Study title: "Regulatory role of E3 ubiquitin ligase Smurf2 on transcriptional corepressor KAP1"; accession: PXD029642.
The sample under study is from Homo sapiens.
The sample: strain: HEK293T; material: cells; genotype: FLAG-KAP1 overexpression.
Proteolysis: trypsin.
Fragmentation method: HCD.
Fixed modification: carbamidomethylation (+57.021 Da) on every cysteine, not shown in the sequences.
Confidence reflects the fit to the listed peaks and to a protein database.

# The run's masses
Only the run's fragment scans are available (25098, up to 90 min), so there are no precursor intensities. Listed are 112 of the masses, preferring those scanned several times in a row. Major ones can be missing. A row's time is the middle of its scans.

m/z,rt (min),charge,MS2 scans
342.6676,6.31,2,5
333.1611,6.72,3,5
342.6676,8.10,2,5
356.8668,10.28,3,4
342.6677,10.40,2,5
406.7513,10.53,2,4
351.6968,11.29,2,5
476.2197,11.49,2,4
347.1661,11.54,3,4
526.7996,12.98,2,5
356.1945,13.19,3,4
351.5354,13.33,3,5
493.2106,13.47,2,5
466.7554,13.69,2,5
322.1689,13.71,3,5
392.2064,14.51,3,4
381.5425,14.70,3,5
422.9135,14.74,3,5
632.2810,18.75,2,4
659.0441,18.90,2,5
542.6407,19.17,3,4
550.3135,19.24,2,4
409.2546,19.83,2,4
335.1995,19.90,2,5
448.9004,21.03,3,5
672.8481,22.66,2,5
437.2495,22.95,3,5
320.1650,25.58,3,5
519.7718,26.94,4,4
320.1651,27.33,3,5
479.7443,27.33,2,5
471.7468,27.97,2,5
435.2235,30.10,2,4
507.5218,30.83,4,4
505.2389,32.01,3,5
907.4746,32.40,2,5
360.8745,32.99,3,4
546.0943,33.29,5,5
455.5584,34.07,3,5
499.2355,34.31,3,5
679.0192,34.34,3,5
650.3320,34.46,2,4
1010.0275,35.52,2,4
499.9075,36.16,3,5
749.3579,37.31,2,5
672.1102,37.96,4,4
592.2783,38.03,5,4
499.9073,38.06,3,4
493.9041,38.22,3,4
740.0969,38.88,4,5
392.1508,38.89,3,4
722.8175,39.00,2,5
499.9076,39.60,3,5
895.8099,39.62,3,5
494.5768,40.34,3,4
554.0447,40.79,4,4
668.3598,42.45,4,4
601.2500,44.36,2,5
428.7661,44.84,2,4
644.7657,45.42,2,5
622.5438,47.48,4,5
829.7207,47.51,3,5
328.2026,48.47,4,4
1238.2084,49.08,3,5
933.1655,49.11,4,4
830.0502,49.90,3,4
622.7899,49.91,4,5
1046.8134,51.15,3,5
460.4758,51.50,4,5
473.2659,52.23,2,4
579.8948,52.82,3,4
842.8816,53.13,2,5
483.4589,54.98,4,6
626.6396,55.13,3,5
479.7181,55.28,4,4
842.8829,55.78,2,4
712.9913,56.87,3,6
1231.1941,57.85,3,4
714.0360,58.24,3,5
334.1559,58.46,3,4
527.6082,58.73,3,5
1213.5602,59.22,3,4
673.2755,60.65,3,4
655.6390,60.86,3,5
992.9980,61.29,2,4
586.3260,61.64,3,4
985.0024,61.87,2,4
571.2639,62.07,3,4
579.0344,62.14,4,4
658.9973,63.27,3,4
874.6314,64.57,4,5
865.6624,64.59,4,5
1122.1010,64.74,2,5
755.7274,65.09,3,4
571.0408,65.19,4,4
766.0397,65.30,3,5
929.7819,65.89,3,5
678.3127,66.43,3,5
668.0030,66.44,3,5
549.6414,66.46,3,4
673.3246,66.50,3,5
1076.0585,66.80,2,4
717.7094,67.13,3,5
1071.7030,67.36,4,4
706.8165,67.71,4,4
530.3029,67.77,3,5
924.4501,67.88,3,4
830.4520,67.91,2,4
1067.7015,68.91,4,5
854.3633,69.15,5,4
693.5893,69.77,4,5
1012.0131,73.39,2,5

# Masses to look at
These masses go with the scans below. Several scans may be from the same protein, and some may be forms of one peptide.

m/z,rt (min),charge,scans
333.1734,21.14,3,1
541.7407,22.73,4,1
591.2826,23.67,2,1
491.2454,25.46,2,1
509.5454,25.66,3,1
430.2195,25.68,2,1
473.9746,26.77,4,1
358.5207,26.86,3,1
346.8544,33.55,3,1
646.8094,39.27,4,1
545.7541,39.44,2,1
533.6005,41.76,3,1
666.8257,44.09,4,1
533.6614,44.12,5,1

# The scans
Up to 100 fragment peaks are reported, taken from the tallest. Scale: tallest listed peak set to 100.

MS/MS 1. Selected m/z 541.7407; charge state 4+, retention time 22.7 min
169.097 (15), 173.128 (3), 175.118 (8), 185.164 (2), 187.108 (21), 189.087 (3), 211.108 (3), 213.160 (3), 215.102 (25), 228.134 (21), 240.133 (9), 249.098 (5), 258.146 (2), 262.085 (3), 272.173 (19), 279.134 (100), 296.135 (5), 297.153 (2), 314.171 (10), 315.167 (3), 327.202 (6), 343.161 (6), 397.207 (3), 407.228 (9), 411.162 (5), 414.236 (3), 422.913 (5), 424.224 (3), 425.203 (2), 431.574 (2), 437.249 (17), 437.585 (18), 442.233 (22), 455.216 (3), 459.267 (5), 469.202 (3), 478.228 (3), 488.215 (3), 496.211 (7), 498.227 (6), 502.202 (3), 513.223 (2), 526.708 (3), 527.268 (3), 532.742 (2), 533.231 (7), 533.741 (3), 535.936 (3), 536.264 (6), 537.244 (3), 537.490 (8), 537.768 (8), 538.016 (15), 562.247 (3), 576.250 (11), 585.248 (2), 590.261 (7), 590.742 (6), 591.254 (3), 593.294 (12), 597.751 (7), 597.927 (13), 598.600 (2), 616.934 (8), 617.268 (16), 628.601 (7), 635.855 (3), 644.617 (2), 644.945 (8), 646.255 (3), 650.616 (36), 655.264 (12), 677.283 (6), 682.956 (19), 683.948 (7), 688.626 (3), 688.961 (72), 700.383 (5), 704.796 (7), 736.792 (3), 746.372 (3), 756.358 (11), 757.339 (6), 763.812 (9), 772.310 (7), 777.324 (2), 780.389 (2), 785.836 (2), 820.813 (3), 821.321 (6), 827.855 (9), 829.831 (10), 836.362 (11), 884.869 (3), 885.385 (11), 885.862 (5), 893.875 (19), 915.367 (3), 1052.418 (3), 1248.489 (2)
Proposed peptide: VDTGHKSCEHQEYGEKPY (confidence 99%)
Fragment matches: 279.134 y2, 688.961 y17+++, 650.616 y16+++, 215.102 b2, 187.108 a2, 617.268 y15+++ M+1, 597.927 y14+++, 593.294 y5, 576.250 b10++, 756.358 y6, 885.385 b8, 240.133 internal EK-H2O, 763.812 y12++, 407.228 y3, 827.855 y13++, 537.490 precursor-NH3++++, 616.934 y15+++, 704.796 b12++, 498.227 y8-H2O++, 536.264 y4, 411.162 internal DTGH, 296.135 internal TGH, 488.215 y16++++, 315.167 internal GEK, 478.228 internal YGEK, 513.223 internal HKSC, 258.146 internal EK, 777.324 b13-H2O++, 297.153 y5++

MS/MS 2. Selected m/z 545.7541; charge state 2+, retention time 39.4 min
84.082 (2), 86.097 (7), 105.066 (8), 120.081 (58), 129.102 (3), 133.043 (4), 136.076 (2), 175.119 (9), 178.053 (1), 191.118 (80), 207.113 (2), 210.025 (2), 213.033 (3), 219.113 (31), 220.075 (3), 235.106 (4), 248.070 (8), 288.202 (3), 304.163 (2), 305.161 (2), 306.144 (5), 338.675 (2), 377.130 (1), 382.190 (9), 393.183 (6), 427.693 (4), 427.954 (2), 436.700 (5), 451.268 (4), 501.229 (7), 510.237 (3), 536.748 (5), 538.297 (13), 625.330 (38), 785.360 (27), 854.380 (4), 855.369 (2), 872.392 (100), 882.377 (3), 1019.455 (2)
Proposed peptide: AFSCSSYIR (confidence 99%)
Fragment matches: 872.392 y7, 191.118 a2, 120.081 imm. F, 625.330 y5, 219.113 b2, 785.360 y6, 538.297 y4, 175.119 y1, 248.070 internal SC, 501.229 y8-H2O++, 86.097 imm. L/I, 393.183 y6++, 436.700 y7++, 536.748 precursor-H2O++, 306.144 b3, 854.380 y7-H2O, 133.043 imm. C(cam), 451.268 y3, 235.106 internal FS, 427.693 y7-H2O++, 510.237 y8++, 220.075 internal SC-CO, 288.202 y2, 207.113 internal FS-CO, 304.163 y5-H2O++, 1019.455 y8, 855.369 y7-NH3, 136.076 imm. Y

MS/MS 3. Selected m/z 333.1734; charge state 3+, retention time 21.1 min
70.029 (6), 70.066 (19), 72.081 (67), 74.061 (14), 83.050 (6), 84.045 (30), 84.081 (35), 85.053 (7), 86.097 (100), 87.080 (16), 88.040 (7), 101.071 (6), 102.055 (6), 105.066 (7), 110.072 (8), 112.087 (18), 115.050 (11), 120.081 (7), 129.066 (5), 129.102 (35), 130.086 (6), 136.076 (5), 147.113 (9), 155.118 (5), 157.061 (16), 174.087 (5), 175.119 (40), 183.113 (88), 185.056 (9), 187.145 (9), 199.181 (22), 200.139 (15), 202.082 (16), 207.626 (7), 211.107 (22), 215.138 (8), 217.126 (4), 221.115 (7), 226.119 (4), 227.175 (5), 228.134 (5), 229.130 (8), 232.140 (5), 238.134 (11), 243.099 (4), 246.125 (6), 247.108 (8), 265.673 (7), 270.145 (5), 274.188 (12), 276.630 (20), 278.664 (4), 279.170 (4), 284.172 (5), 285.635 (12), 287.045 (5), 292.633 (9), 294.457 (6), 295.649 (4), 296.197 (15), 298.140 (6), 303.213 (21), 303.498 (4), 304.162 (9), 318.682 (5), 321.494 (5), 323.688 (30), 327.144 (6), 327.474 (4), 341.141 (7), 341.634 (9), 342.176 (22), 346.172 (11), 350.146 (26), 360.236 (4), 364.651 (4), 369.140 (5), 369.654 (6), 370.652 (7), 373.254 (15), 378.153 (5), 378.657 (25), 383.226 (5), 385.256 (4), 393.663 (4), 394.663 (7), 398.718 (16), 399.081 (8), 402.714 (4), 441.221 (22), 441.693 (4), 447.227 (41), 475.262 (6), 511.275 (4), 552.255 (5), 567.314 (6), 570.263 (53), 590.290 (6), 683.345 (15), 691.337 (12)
Proposed peptide: SNLIEHER (confidence 99%)
Fragment matches: 86.097 imm. L/I, 570.263 y4, 447.227 y7-NH3++, 175.119 y1, 84.045 imm. E-H2O, 342.176 y5++, 441.221 y3, 276.630 y4-H2O++, 112.087 imm. R-NH3, 398.718 y6++, 202.082 b2, 683.345 y5, 285.635 y4++, 304.162 y2, 185.056 b2-NH3, 110.072 imm. H, 221.115 y3++, 102.055 imm. E, 298.140 b3-NH3, 552.255 y4-H2O, 174.087 a2

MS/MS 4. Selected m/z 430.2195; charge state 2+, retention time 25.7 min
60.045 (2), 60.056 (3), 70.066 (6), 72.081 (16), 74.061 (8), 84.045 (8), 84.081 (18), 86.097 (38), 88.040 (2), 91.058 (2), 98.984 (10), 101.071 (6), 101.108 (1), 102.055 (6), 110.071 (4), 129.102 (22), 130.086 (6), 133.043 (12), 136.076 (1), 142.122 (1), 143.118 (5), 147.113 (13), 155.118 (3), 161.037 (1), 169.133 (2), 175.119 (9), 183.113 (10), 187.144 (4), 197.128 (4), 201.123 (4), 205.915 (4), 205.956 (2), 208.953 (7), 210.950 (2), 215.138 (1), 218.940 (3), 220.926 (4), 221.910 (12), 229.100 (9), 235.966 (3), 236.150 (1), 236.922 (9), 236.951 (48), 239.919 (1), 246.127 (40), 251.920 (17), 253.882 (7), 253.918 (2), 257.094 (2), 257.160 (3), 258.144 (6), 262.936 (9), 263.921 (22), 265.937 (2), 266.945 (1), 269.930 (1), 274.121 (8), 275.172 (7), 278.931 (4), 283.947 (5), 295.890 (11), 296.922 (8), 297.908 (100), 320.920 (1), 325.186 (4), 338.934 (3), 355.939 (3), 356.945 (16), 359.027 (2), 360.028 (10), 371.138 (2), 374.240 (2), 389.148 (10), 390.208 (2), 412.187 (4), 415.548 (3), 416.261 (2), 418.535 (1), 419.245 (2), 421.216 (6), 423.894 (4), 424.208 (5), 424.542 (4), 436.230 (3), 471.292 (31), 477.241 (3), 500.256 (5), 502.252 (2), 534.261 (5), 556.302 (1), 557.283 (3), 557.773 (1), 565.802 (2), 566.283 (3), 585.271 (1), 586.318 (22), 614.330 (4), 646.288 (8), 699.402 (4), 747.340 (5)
Proposed peptide: CLDPVQK (confidence 99%)
Fragment matches: 246.127 a2, 86.097 imm. L/I, 471.292 y4, 129.102 y1-H2O, 586.318 y5, 84.081 imm. K-NH3, 72.081 imm. V, 147.113 y1, 133.043 a1, 389.148 b3, 274.121 b2, 84.045 imm. Q-NH3, 275.172 y2, 70.066 imm. P, 130.086 y1-NH3, 101.071 imm. Q, 421.216 precursor-H2O++, 258.144 y2-NH3, 699.402 y6, 325.186 internal PVQ, 257.160 y2-H2O, 88.040 imm. D, 374.240 y3, 371.138 b3-H2O, 585.271 b5, 236.150 y4++, 101.108 imm. K

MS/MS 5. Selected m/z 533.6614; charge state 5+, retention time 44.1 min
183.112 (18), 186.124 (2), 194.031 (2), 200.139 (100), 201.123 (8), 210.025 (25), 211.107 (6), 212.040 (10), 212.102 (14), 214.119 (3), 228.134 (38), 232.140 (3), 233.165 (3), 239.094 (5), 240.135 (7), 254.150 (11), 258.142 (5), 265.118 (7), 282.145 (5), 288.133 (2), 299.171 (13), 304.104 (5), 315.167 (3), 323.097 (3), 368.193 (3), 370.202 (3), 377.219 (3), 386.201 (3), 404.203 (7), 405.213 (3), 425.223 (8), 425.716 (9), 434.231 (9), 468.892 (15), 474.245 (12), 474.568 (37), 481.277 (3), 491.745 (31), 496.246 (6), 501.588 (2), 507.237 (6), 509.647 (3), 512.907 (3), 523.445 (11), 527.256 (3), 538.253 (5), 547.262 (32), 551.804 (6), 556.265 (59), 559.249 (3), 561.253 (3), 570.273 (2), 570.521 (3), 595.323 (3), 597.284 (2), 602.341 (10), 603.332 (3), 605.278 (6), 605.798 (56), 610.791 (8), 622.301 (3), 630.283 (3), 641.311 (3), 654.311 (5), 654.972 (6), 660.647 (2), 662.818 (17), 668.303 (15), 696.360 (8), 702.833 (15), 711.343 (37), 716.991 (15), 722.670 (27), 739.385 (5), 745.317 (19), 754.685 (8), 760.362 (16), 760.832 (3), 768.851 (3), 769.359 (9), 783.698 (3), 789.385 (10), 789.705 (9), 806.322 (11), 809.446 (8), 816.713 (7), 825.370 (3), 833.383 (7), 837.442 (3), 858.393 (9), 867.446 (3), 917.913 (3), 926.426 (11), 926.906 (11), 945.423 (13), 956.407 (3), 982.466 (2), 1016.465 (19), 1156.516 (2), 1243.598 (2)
Proposed peptide: NLASIGEKWEDPNVEDQHKNQGR (confidence 99%)
Fragment matches: 200.139 a2, 556.265 y9++, 605.798 y10++, 228.134 b2, 474.568 y12+++, 711.343 y12++, 547.262 y9-H2O++, 491.745 y8++, 722.670 y18+++, 183.112 internal SI-H2O, 662.818 y11++, 760.362 y19+++, 702.833 y12-NH3++, 212.102 internal PN, 299.171 b3, 474.245 y4, 926.426 y15++, 602.341 y5, 789.385 y20+++, 425.716 y7-NH3++, 434.231 y7++, 201.123 internal SI, 240.135 internal EK-H2O, 404.203 y10+++, 833.383 y14++, 211.107 b2-NH3, 739.385 y6, 654.311 y11-NH3++, 282.145 b3-NH3, 258.142 internal EK, 370.202 y6++, 315.167 internal GEK, 768.851 y13++, 368.193 b4-H2O, 386.201 b4, 559.249 internal KWED, 622.301 b11++, 214.119 internal NV, 232.140 y2, 867.446 y7, 512.907 y13+++, 481.277 b5-H2O, 917.913 y15-NH3++, 186.124 internal NV-CO, 597.284 y10-NH3++, 982.466 y8, 1243.598 b11, 660.647 y16+++

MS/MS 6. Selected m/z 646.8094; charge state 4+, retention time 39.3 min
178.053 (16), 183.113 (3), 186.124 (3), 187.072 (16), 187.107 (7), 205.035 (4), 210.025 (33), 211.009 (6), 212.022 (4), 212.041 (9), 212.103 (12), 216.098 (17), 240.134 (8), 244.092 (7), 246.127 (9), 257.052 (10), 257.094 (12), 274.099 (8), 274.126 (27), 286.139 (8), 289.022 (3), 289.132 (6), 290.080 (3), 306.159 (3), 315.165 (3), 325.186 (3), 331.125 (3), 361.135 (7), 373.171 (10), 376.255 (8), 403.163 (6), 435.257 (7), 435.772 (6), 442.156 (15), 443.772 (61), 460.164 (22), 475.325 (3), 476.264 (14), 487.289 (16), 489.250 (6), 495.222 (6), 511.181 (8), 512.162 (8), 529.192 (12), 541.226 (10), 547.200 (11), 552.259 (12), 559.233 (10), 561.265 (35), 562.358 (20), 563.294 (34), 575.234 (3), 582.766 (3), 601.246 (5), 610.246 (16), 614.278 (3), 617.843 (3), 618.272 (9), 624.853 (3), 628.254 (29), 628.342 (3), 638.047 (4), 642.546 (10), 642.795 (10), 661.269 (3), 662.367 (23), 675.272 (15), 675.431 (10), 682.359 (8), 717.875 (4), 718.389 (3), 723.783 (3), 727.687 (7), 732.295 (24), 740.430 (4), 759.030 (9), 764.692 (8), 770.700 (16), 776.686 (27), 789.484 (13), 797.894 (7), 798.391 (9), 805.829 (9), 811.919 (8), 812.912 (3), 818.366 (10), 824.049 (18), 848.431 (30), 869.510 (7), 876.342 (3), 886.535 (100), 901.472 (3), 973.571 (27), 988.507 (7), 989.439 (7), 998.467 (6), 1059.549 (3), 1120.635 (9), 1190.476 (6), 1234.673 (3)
Proposed peptide: LCEGKEGSQCAENFSPNLSVTKK with an M+1 precursor (confidence 99%)
Fragment matches: 886.535 y8, 443.772 y8++, 973.571 y9, 274.126 b2, 732.295 b13++, 562.358 y5, 824.049 y22+++, 216.098 internal SQ, 770.700 y21+++, 187.072 internal EG, 487.289 y9++, 675.272 b12++, 789.484 y7, 212.103 internal PN, 675.431 y6, 246.127 a2, 805.829 b14++, 1120.635 y10, 798.391 y14++ M+1, 682.359 y12++, 376.255 y3, 435.257 y8-NH3++, 797.894 y14++, 869.510 y8-NH3, 727.687 y20+++, 989.439 b9, 187.107 internal SV, 244.092 internal EN, 403.163 b3, 495.222 b9++, 998.467 y18++, 717.875 y13++, 475.325 y4, 1234.673 y11, 325.186 internal PNL, 617.843 y11++, 723.783 b13-NH3++, 186.124 internal GK, 575.234 b10++, 315.165 internal EGK, 290.080 internal CE

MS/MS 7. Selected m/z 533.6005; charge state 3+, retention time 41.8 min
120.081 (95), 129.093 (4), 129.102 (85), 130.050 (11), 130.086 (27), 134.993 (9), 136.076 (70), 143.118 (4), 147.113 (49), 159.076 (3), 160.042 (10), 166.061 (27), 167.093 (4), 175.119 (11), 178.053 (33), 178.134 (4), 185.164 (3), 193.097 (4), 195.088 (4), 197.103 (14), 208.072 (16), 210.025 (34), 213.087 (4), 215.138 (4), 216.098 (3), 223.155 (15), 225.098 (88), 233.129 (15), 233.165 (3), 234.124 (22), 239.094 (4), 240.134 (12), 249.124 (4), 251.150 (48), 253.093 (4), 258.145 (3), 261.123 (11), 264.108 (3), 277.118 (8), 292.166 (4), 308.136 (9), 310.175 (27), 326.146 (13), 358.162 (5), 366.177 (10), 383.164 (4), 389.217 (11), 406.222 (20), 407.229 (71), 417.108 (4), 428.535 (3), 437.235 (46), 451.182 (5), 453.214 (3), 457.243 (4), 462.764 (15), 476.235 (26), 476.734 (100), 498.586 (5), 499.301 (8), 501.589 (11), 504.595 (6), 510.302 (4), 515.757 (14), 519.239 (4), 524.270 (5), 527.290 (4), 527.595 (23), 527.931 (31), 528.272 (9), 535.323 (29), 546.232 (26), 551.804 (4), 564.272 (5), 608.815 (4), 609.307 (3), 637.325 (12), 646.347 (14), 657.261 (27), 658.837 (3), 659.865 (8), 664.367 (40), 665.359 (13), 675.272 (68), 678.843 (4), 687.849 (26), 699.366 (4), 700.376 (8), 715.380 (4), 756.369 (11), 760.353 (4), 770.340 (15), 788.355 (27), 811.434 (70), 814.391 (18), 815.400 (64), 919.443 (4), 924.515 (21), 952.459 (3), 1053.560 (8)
Proposed peptide: SHTGYELFEKPYK (confidence 99%)
Fragment matches: 120.081 imm. F, 225.098 b2, 129.102 y1-H2O, 407.229 y3, 811.434 y6, 136.076 imm. Y, 675.272 b6, 147.113 y1, 664.367 y5, 527.931 precursor-H2O+++ M+1, 535.323 y4, 788.355 b7, 130.086 y1-NH3, 657.261 b6-H2O, 310.175 y2, 546.232 b5, 687.849 y11++, 527.595 precursor-H2O+++, 924.515 y7, 406.222 y6++, 462.764 y7++, 233.129 internal PY-CO, 770.340 b7-H2O, 197.103 a2, 326.146 b3, 240.134 internal EK-H2O, 637.325 y10++, 261.123 internal PY, 389.217 y3-H2O, 308.136 b3-H2O, 1053.560 y8, 277.118 internal FE, 451.182 internal TGYE, 608.815 y9++, 292.166 y2-H2O, 383.164 b4, 249.124 internal FE-CO, 678.843 y11-H2O++, 159.076 internal TG, 258.145 internal EK

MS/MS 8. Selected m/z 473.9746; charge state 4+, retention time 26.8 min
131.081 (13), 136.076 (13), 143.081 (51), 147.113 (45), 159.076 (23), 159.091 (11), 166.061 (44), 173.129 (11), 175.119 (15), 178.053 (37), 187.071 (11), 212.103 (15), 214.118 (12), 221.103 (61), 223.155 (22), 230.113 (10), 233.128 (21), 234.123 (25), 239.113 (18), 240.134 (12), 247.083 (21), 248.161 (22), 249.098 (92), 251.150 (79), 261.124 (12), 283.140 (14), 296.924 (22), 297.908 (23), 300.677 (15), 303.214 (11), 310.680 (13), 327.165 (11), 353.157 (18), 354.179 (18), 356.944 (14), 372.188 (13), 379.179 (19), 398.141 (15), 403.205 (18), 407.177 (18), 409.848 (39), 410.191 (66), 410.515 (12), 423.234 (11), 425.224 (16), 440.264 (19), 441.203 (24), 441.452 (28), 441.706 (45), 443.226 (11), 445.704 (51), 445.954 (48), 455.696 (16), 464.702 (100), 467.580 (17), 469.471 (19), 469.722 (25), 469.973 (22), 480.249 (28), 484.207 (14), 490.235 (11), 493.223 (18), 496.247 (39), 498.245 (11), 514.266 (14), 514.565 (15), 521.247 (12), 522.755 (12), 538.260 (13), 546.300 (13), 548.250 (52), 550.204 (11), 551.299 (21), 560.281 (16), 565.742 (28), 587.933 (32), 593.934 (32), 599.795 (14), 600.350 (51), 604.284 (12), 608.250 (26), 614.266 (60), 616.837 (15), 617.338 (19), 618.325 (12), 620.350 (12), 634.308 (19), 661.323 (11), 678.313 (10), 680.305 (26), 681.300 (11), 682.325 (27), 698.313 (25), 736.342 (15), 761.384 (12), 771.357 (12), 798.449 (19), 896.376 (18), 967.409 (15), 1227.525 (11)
Proposed peptide: IHTGEKPYACKDCWK (confidence 99%)
Fragment matches: 251.150 b2, 614.266 y9++, 548.250 y13+++, 445.704 y14++++, 445.954 y14++++ M+1, 147.113 y1, 409.848 y9+++, 593.934 y14+++, 565.742 y8++, 608.250 y4, 469.722 precursor-NH3++++, 469.973 precursor-NH3++++ M+1, 223.155 a2, 469.471 precursor-H2O++++, 634.308 b11-H2O++, 493.223 y3, 896.376 y6, 967.409 y7, 514.565 y12+++, 736.342 y5, 484.207 y7++, 136.076 imm. Y, 538.260 b5, 159.091 imm. W, 1227.525 y9, 678.313 y10++

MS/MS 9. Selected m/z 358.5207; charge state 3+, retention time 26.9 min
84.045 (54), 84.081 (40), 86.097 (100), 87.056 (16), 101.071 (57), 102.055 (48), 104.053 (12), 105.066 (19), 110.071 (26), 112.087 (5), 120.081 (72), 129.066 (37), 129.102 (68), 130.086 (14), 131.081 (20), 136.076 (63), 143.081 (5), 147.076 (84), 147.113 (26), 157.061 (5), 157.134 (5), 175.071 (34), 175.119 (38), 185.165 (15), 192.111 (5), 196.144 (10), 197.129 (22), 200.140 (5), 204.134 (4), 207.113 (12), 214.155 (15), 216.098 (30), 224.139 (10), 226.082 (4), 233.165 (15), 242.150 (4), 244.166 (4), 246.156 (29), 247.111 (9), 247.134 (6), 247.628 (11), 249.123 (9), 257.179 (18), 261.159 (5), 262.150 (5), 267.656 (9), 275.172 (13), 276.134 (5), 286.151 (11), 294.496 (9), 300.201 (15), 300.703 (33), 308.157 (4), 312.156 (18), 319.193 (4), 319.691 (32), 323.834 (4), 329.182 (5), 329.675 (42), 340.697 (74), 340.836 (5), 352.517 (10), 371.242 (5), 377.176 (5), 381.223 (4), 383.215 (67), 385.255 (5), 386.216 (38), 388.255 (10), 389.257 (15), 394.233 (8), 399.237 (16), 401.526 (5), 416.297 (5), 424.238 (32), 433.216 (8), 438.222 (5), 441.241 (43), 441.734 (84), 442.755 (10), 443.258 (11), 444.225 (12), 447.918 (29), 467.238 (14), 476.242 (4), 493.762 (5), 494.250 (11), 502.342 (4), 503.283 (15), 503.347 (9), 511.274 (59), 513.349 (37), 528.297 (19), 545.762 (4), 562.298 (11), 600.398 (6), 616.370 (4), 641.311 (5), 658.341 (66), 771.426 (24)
Proposed peptide: SSQLFQHAR (confidence 99%)
Fragment matches: 86.097 imm. L/I, 441.734 y7-NH3++, 147.076 a2, 120.081 imm. F, 383.215 y3, 658.341 y5, 511.274 y4, 101.071 imm. Q, 84.045 imm. Q-NH3, 329.675 y5++, 175.119 y1, 386.216 y6++, 175.071 b2, 246.156 y2, 110.071 imm. H, 771.426 y6, 247.628 y4-NH3++, 494.250 y4-NH3, 352.517 precursor-H2O+++, 493.762 y8++, 112.087 imm. R-NH3, 157.061 b2-H2O, 192.111 y3++, 329.182 internal SQL, 641.311 y5-NH3

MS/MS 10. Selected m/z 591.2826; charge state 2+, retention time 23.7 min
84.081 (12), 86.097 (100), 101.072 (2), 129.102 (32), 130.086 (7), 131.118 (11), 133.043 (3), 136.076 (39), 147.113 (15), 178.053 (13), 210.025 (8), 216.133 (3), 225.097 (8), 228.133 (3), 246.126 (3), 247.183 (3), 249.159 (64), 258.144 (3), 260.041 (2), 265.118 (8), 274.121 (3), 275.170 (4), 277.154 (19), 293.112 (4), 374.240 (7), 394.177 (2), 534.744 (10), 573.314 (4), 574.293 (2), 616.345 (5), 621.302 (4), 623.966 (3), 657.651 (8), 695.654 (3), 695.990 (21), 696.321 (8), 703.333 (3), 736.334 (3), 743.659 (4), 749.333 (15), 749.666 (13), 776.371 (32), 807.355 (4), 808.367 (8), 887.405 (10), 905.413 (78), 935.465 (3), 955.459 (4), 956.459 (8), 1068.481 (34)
Proposed peptide: IYECNQVQK (confidence 99%)
Fragment matches: 86.097 imm. L/I, 905.413 y7, 249.159 a2, 136.076 imm. Y, 1068.481 y8, 129.102 y1-H2O, 776.371 y6, 277.154 b2, 147.113 y1, 84.081 imm. K-NH3, 534.744 y8++, 887.405 y7-H2O, 265.118 internal YE-CO, 374.240 y3, 130.086 y1-NH3, 616.345 y5, 293.112 internal YE, 275.170 y2, 228.133 internal QV, 133.043 imm. C(cam), 258.144 y2-NH3, 101.072 imm. Q
Likely also present: LCDTSSARQESTSKADLNCSK [z=4] - 274.121 b2, 394.177 y3, 621.302 y5, 736.334 y6, 935.465 y8

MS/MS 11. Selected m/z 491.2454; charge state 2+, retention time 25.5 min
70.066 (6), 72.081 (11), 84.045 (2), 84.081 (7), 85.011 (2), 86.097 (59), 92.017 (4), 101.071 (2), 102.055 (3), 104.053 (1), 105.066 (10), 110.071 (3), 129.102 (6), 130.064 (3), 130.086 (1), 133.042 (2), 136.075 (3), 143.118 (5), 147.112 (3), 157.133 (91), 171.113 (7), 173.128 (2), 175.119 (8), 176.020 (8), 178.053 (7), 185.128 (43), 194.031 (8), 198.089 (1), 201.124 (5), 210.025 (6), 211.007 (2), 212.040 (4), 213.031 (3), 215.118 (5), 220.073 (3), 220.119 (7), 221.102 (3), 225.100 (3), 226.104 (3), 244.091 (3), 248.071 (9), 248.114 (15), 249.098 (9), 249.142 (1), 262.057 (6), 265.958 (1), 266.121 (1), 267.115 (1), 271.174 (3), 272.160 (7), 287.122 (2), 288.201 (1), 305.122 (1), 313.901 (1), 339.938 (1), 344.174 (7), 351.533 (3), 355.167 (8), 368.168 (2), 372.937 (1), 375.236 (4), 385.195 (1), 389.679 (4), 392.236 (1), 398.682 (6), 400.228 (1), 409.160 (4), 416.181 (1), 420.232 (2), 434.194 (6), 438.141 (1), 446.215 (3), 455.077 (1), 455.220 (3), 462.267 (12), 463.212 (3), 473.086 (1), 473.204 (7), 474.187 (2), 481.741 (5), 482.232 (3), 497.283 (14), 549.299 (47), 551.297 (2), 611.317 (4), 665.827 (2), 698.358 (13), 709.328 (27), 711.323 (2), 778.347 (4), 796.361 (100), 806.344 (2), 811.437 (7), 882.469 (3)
Proposed peptide: ALSCSSSLR with an M+1 precursor (confidence 99%)
Fragment matches: 796.361 y7, 157.133 a2, 86.097 imm. L/I, 549.299 y5, 185.128 b2, 709.328 y6, 462.267 y4, 248.071 internal SC, 175.119 y1, 355.167 y6++, 272.160 b3, 398.682 y7++, 481.741 precursor-H2O++, 201.124 internal LS, 389.679 y7-H2O++, 375.236 y3, 778.347 y7-H2O, 220.073 internal SC-CO, 446.215 y8-H2O++, 271.174 y2-NH3, 482.232 precursor-NH3++, 133.042 imm. C(cam), 173.128 internal LS-CO, 288.201 y2

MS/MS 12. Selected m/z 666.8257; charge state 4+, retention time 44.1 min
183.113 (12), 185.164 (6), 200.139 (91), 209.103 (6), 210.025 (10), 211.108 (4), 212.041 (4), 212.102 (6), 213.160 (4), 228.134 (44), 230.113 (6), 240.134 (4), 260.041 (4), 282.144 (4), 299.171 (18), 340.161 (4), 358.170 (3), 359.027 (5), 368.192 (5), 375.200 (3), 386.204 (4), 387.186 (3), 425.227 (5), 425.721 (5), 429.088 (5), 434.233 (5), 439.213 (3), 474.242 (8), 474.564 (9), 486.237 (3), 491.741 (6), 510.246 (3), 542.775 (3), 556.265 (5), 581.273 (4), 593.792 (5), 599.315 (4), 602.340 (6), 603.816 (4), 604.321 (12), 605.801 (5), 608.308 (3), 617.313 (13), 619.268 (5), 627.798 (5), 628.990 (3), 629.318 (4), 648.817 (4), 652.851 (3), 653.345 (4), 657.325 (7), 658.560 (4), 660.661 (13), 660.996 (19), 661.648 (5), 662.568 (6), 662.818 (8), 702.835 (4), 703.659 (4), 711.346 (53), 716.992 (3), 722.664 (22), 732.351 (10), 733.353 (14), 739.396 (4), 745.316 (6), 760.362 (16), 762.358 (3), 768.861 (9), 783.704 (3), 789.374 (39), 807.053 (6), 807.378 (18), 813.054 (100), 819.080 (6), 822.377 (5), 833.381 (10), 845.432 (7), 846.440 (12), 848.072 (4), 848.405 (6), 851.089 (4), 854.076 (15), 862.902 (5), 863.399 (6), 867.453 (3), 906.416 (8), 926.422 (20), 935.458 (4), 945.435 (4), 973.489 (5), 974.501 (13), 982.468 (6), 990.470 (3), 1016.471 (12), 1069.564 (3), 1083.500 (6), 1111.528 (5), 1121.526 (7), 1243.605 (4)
The same neutral mass as scan 5, in a different charge state and at about the same time. The peaks in common include that scan's y12++, y12+++, y13++, y14++, y15++, y18+++, y19+++ and y20+++.
Proposed peptide: NLASIGEKWEDPNVEDQHKNQGR (confidence 99%)
Fragment matches: 813.054 y21+++, 200.139 a2, 711.346 y12++, 228.134 b2, 789.374 y20+++, 722.664 y18+++, 926.422 y15++, 299.171 b3, 760.362 y19+++, 833.381 y14++, 474.564 y12+++, 768.861 y13++, 474.242 y4, 662.818 y11++, 491.741 y8++, 662.568 precursor-NH3++++, 982.468 y8, 212.102 internal PN, 602.340 y5, 1083.500 y18++, 556.265 y9++, 605.801 y10++, 368.192 b4-H2O, 425.721 y7-NH3++, 1111.528 y9, 434.233 y7++, 739.396 y6, 386.204 b4, 282.144 b3-NH3, 702.835 y12-NH3++, 703.659 y17+++, 211.108 b2-NH3, 1243.605 b11, 867.453 y7, 990.470 y16++, 387.186 internal SIGE

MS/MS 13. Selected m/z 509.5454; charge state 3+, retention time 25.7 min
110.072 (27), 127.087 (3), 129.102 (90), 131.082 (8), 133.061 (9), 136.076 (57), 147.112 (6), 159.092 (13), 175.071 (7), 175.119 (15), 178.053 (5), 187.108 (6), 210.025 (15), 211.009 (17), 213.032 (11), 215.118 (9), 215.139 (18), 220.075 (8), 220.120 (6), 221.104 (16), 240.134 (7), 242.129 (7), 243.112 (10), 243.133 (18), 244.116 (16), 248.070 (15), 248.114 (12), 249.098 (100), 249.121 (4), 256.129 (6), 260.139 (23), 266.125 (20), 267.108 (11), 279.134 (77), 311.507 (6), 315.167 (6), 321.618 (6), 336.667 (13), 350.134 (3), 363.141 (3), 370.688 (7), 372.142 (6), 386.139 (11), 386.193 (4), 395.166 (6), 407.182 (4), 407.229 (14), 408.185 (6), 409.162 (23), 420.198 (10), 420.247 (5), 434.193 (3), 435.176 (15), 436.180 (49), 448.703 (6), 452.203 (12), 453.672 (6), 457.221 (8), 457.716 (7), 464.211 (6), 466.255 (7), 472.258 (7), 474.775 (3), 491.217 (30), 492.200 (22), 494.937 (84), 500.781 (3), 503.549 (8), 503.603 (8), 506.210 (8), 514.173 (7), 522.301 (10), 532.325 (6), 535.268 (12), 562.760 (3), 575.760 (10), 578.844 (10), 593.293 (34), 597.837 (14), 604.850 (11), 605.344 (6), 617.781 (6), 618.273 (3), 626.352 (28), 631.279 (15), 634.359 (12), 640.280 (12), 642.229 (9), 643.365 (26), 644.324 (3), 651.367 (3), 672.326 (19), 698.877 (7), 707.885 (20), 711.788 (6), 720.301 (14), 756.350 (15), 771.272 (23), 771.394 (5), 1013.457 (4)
Relative to scan 1, the neutral mass is about 637.32 Da lighter. Shared peaks include that scan's y2, y3, y5 and y6. Moved by the same mass, divided by the ion's charge: scan 1's b8 to 248.070 (b2 here), b12++ to 386.139 (b6++ here).
Proposed peptide: SCEHQEYGEKPY (confidence 99%)
Fragment matches: 279.134 y2, 136.076 imm. Y, 593.293 y5, 110.072 imm. H, 771.272 b6, 756.350 y6, 248.070 b2, 631.279 y10-H2O++, 407.229 y3, 720.301 y11++, 640.280 y10++, 386.139 b6++, 575.760 y9++, 642.229 b5, 220.075 a2, 514.173 b4, 711.788 y11-NH3++, 321.618 b5++, 395.166 internal EHQ, 315.167 internal GEK, 1013.457 y8, 434.193 y7-H2O++, 350.134 internal EYG

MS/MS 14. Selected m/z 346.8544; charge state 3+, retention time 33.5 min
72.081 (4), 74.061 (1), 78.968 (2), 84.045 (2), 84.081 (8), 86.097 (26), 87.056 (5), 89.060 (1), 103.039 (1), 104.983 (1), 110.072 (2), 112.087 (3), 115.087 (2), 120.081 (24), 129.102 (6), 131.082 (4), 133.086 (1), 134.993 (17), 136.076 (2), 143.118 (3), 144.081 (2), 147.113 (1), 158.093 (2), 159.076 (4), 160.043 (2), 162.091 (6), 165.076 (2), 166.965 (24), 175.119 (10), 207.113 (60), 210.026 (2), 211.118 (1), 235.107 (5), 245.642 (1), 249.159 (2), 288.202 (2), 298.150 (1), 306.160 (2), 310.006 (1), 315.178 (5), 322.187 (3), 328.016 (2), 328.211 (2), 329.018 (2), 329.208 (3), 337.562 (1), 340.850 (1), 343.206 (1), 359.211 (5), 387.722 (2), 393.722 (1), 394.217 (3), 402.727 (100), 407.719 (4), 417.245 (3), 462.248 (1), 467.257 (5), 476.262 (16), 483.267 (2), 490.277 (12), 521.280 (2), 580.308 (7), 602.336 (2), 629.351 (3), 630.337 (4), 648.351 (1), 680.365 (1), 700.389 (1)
Proposed peptide: SFSARPAFR (confidence 99%)
Fragment matches: 402.727 y7++, 207.113 a2, 120.081 imm. F, 476.262 y8++, 490.277 y4, 175.119 y1, 467.257 y8-H2O++, 359.211 y6++, 235.107 b2, 315.178 y5-NH3++, 159.076 internal SA, 131.082 internal SA-CO, 394.217 y7-NH3++, 322.187 y2, 112.087 imm. R-NH3, 629.351 y5-NH3, 158.093 y1-NH3, 340.850 precursor-H2O+++, 393.722 y7-H2O++, 462.248 internal FSAR, 245.642 y4++, 700.389 y6-NH3

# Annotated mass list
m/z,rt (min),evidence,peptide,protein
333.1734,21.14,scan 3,SNLIEHER,ZNF568
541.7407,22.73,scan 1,VDTGHKSCEHQEYGEKPY,ZNF823
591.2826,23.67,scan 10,IYECNQVQK,ZNF766
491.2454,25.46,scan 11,ALSCSSSLR with an M+1 precursor,ZNF791
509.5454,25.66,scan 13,SCEHQEYGEKPY,ZNF823
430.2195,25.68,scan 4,CLDPVQK,ZNF766 (or a close relative)
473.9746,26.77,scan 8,IHTGEKPYACKDCWK,ZNF568
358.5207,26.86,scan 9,SSQLFQHAR,ZNF383
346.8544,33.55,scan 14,SFSARPAFR,ZNF791
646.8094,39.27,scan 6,LCEGKEGSQCAENFSPNLSVTKK with an M+1 precursor,ZNF791
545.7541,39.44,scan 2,AFSCSSYIR,ZNF791 (or a close relative)
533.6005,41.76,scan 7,SHTGYELFEKPYK,ZNF791
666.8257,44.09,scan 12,NLASIGEKWEDPNVEDQHKNQGR,ZNF791
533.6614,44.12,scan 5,NLASIGEKWEDPNVEDQHKNQGR,ZNF791

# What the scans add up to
- Scans 1 and 13: 2 peptides of Zinc finger protein 823 (ZNF823, P16415). These scans cover residues 119-136 of its 610 residues.
- Scans 2, 5, 6, 7, 11, 12 and 14: 6 peptides of Zinc finger protein 791 (ZNF791, Q3KP31). These scans cover residues 39-61, 71-93, 121-133, 196-204, 336-344 and 476-484 of its 576 residues. 1 of the peptides could also come from a close relative.
- Scans 3 and 8: 2 peptides of Zinc finger protein 568 (ZNF568, Q3ZCX4). These scans cover residues 299-313 and 319-326 of its 644 residues.
- Scans 4 and 10: 2 peptides of Zinc finger protein 766 (ZNF766, Q5HY98). These scans cover residues 25-31 and 130-138 of its 468 residues. 1 of the peptides could also come from a close relative.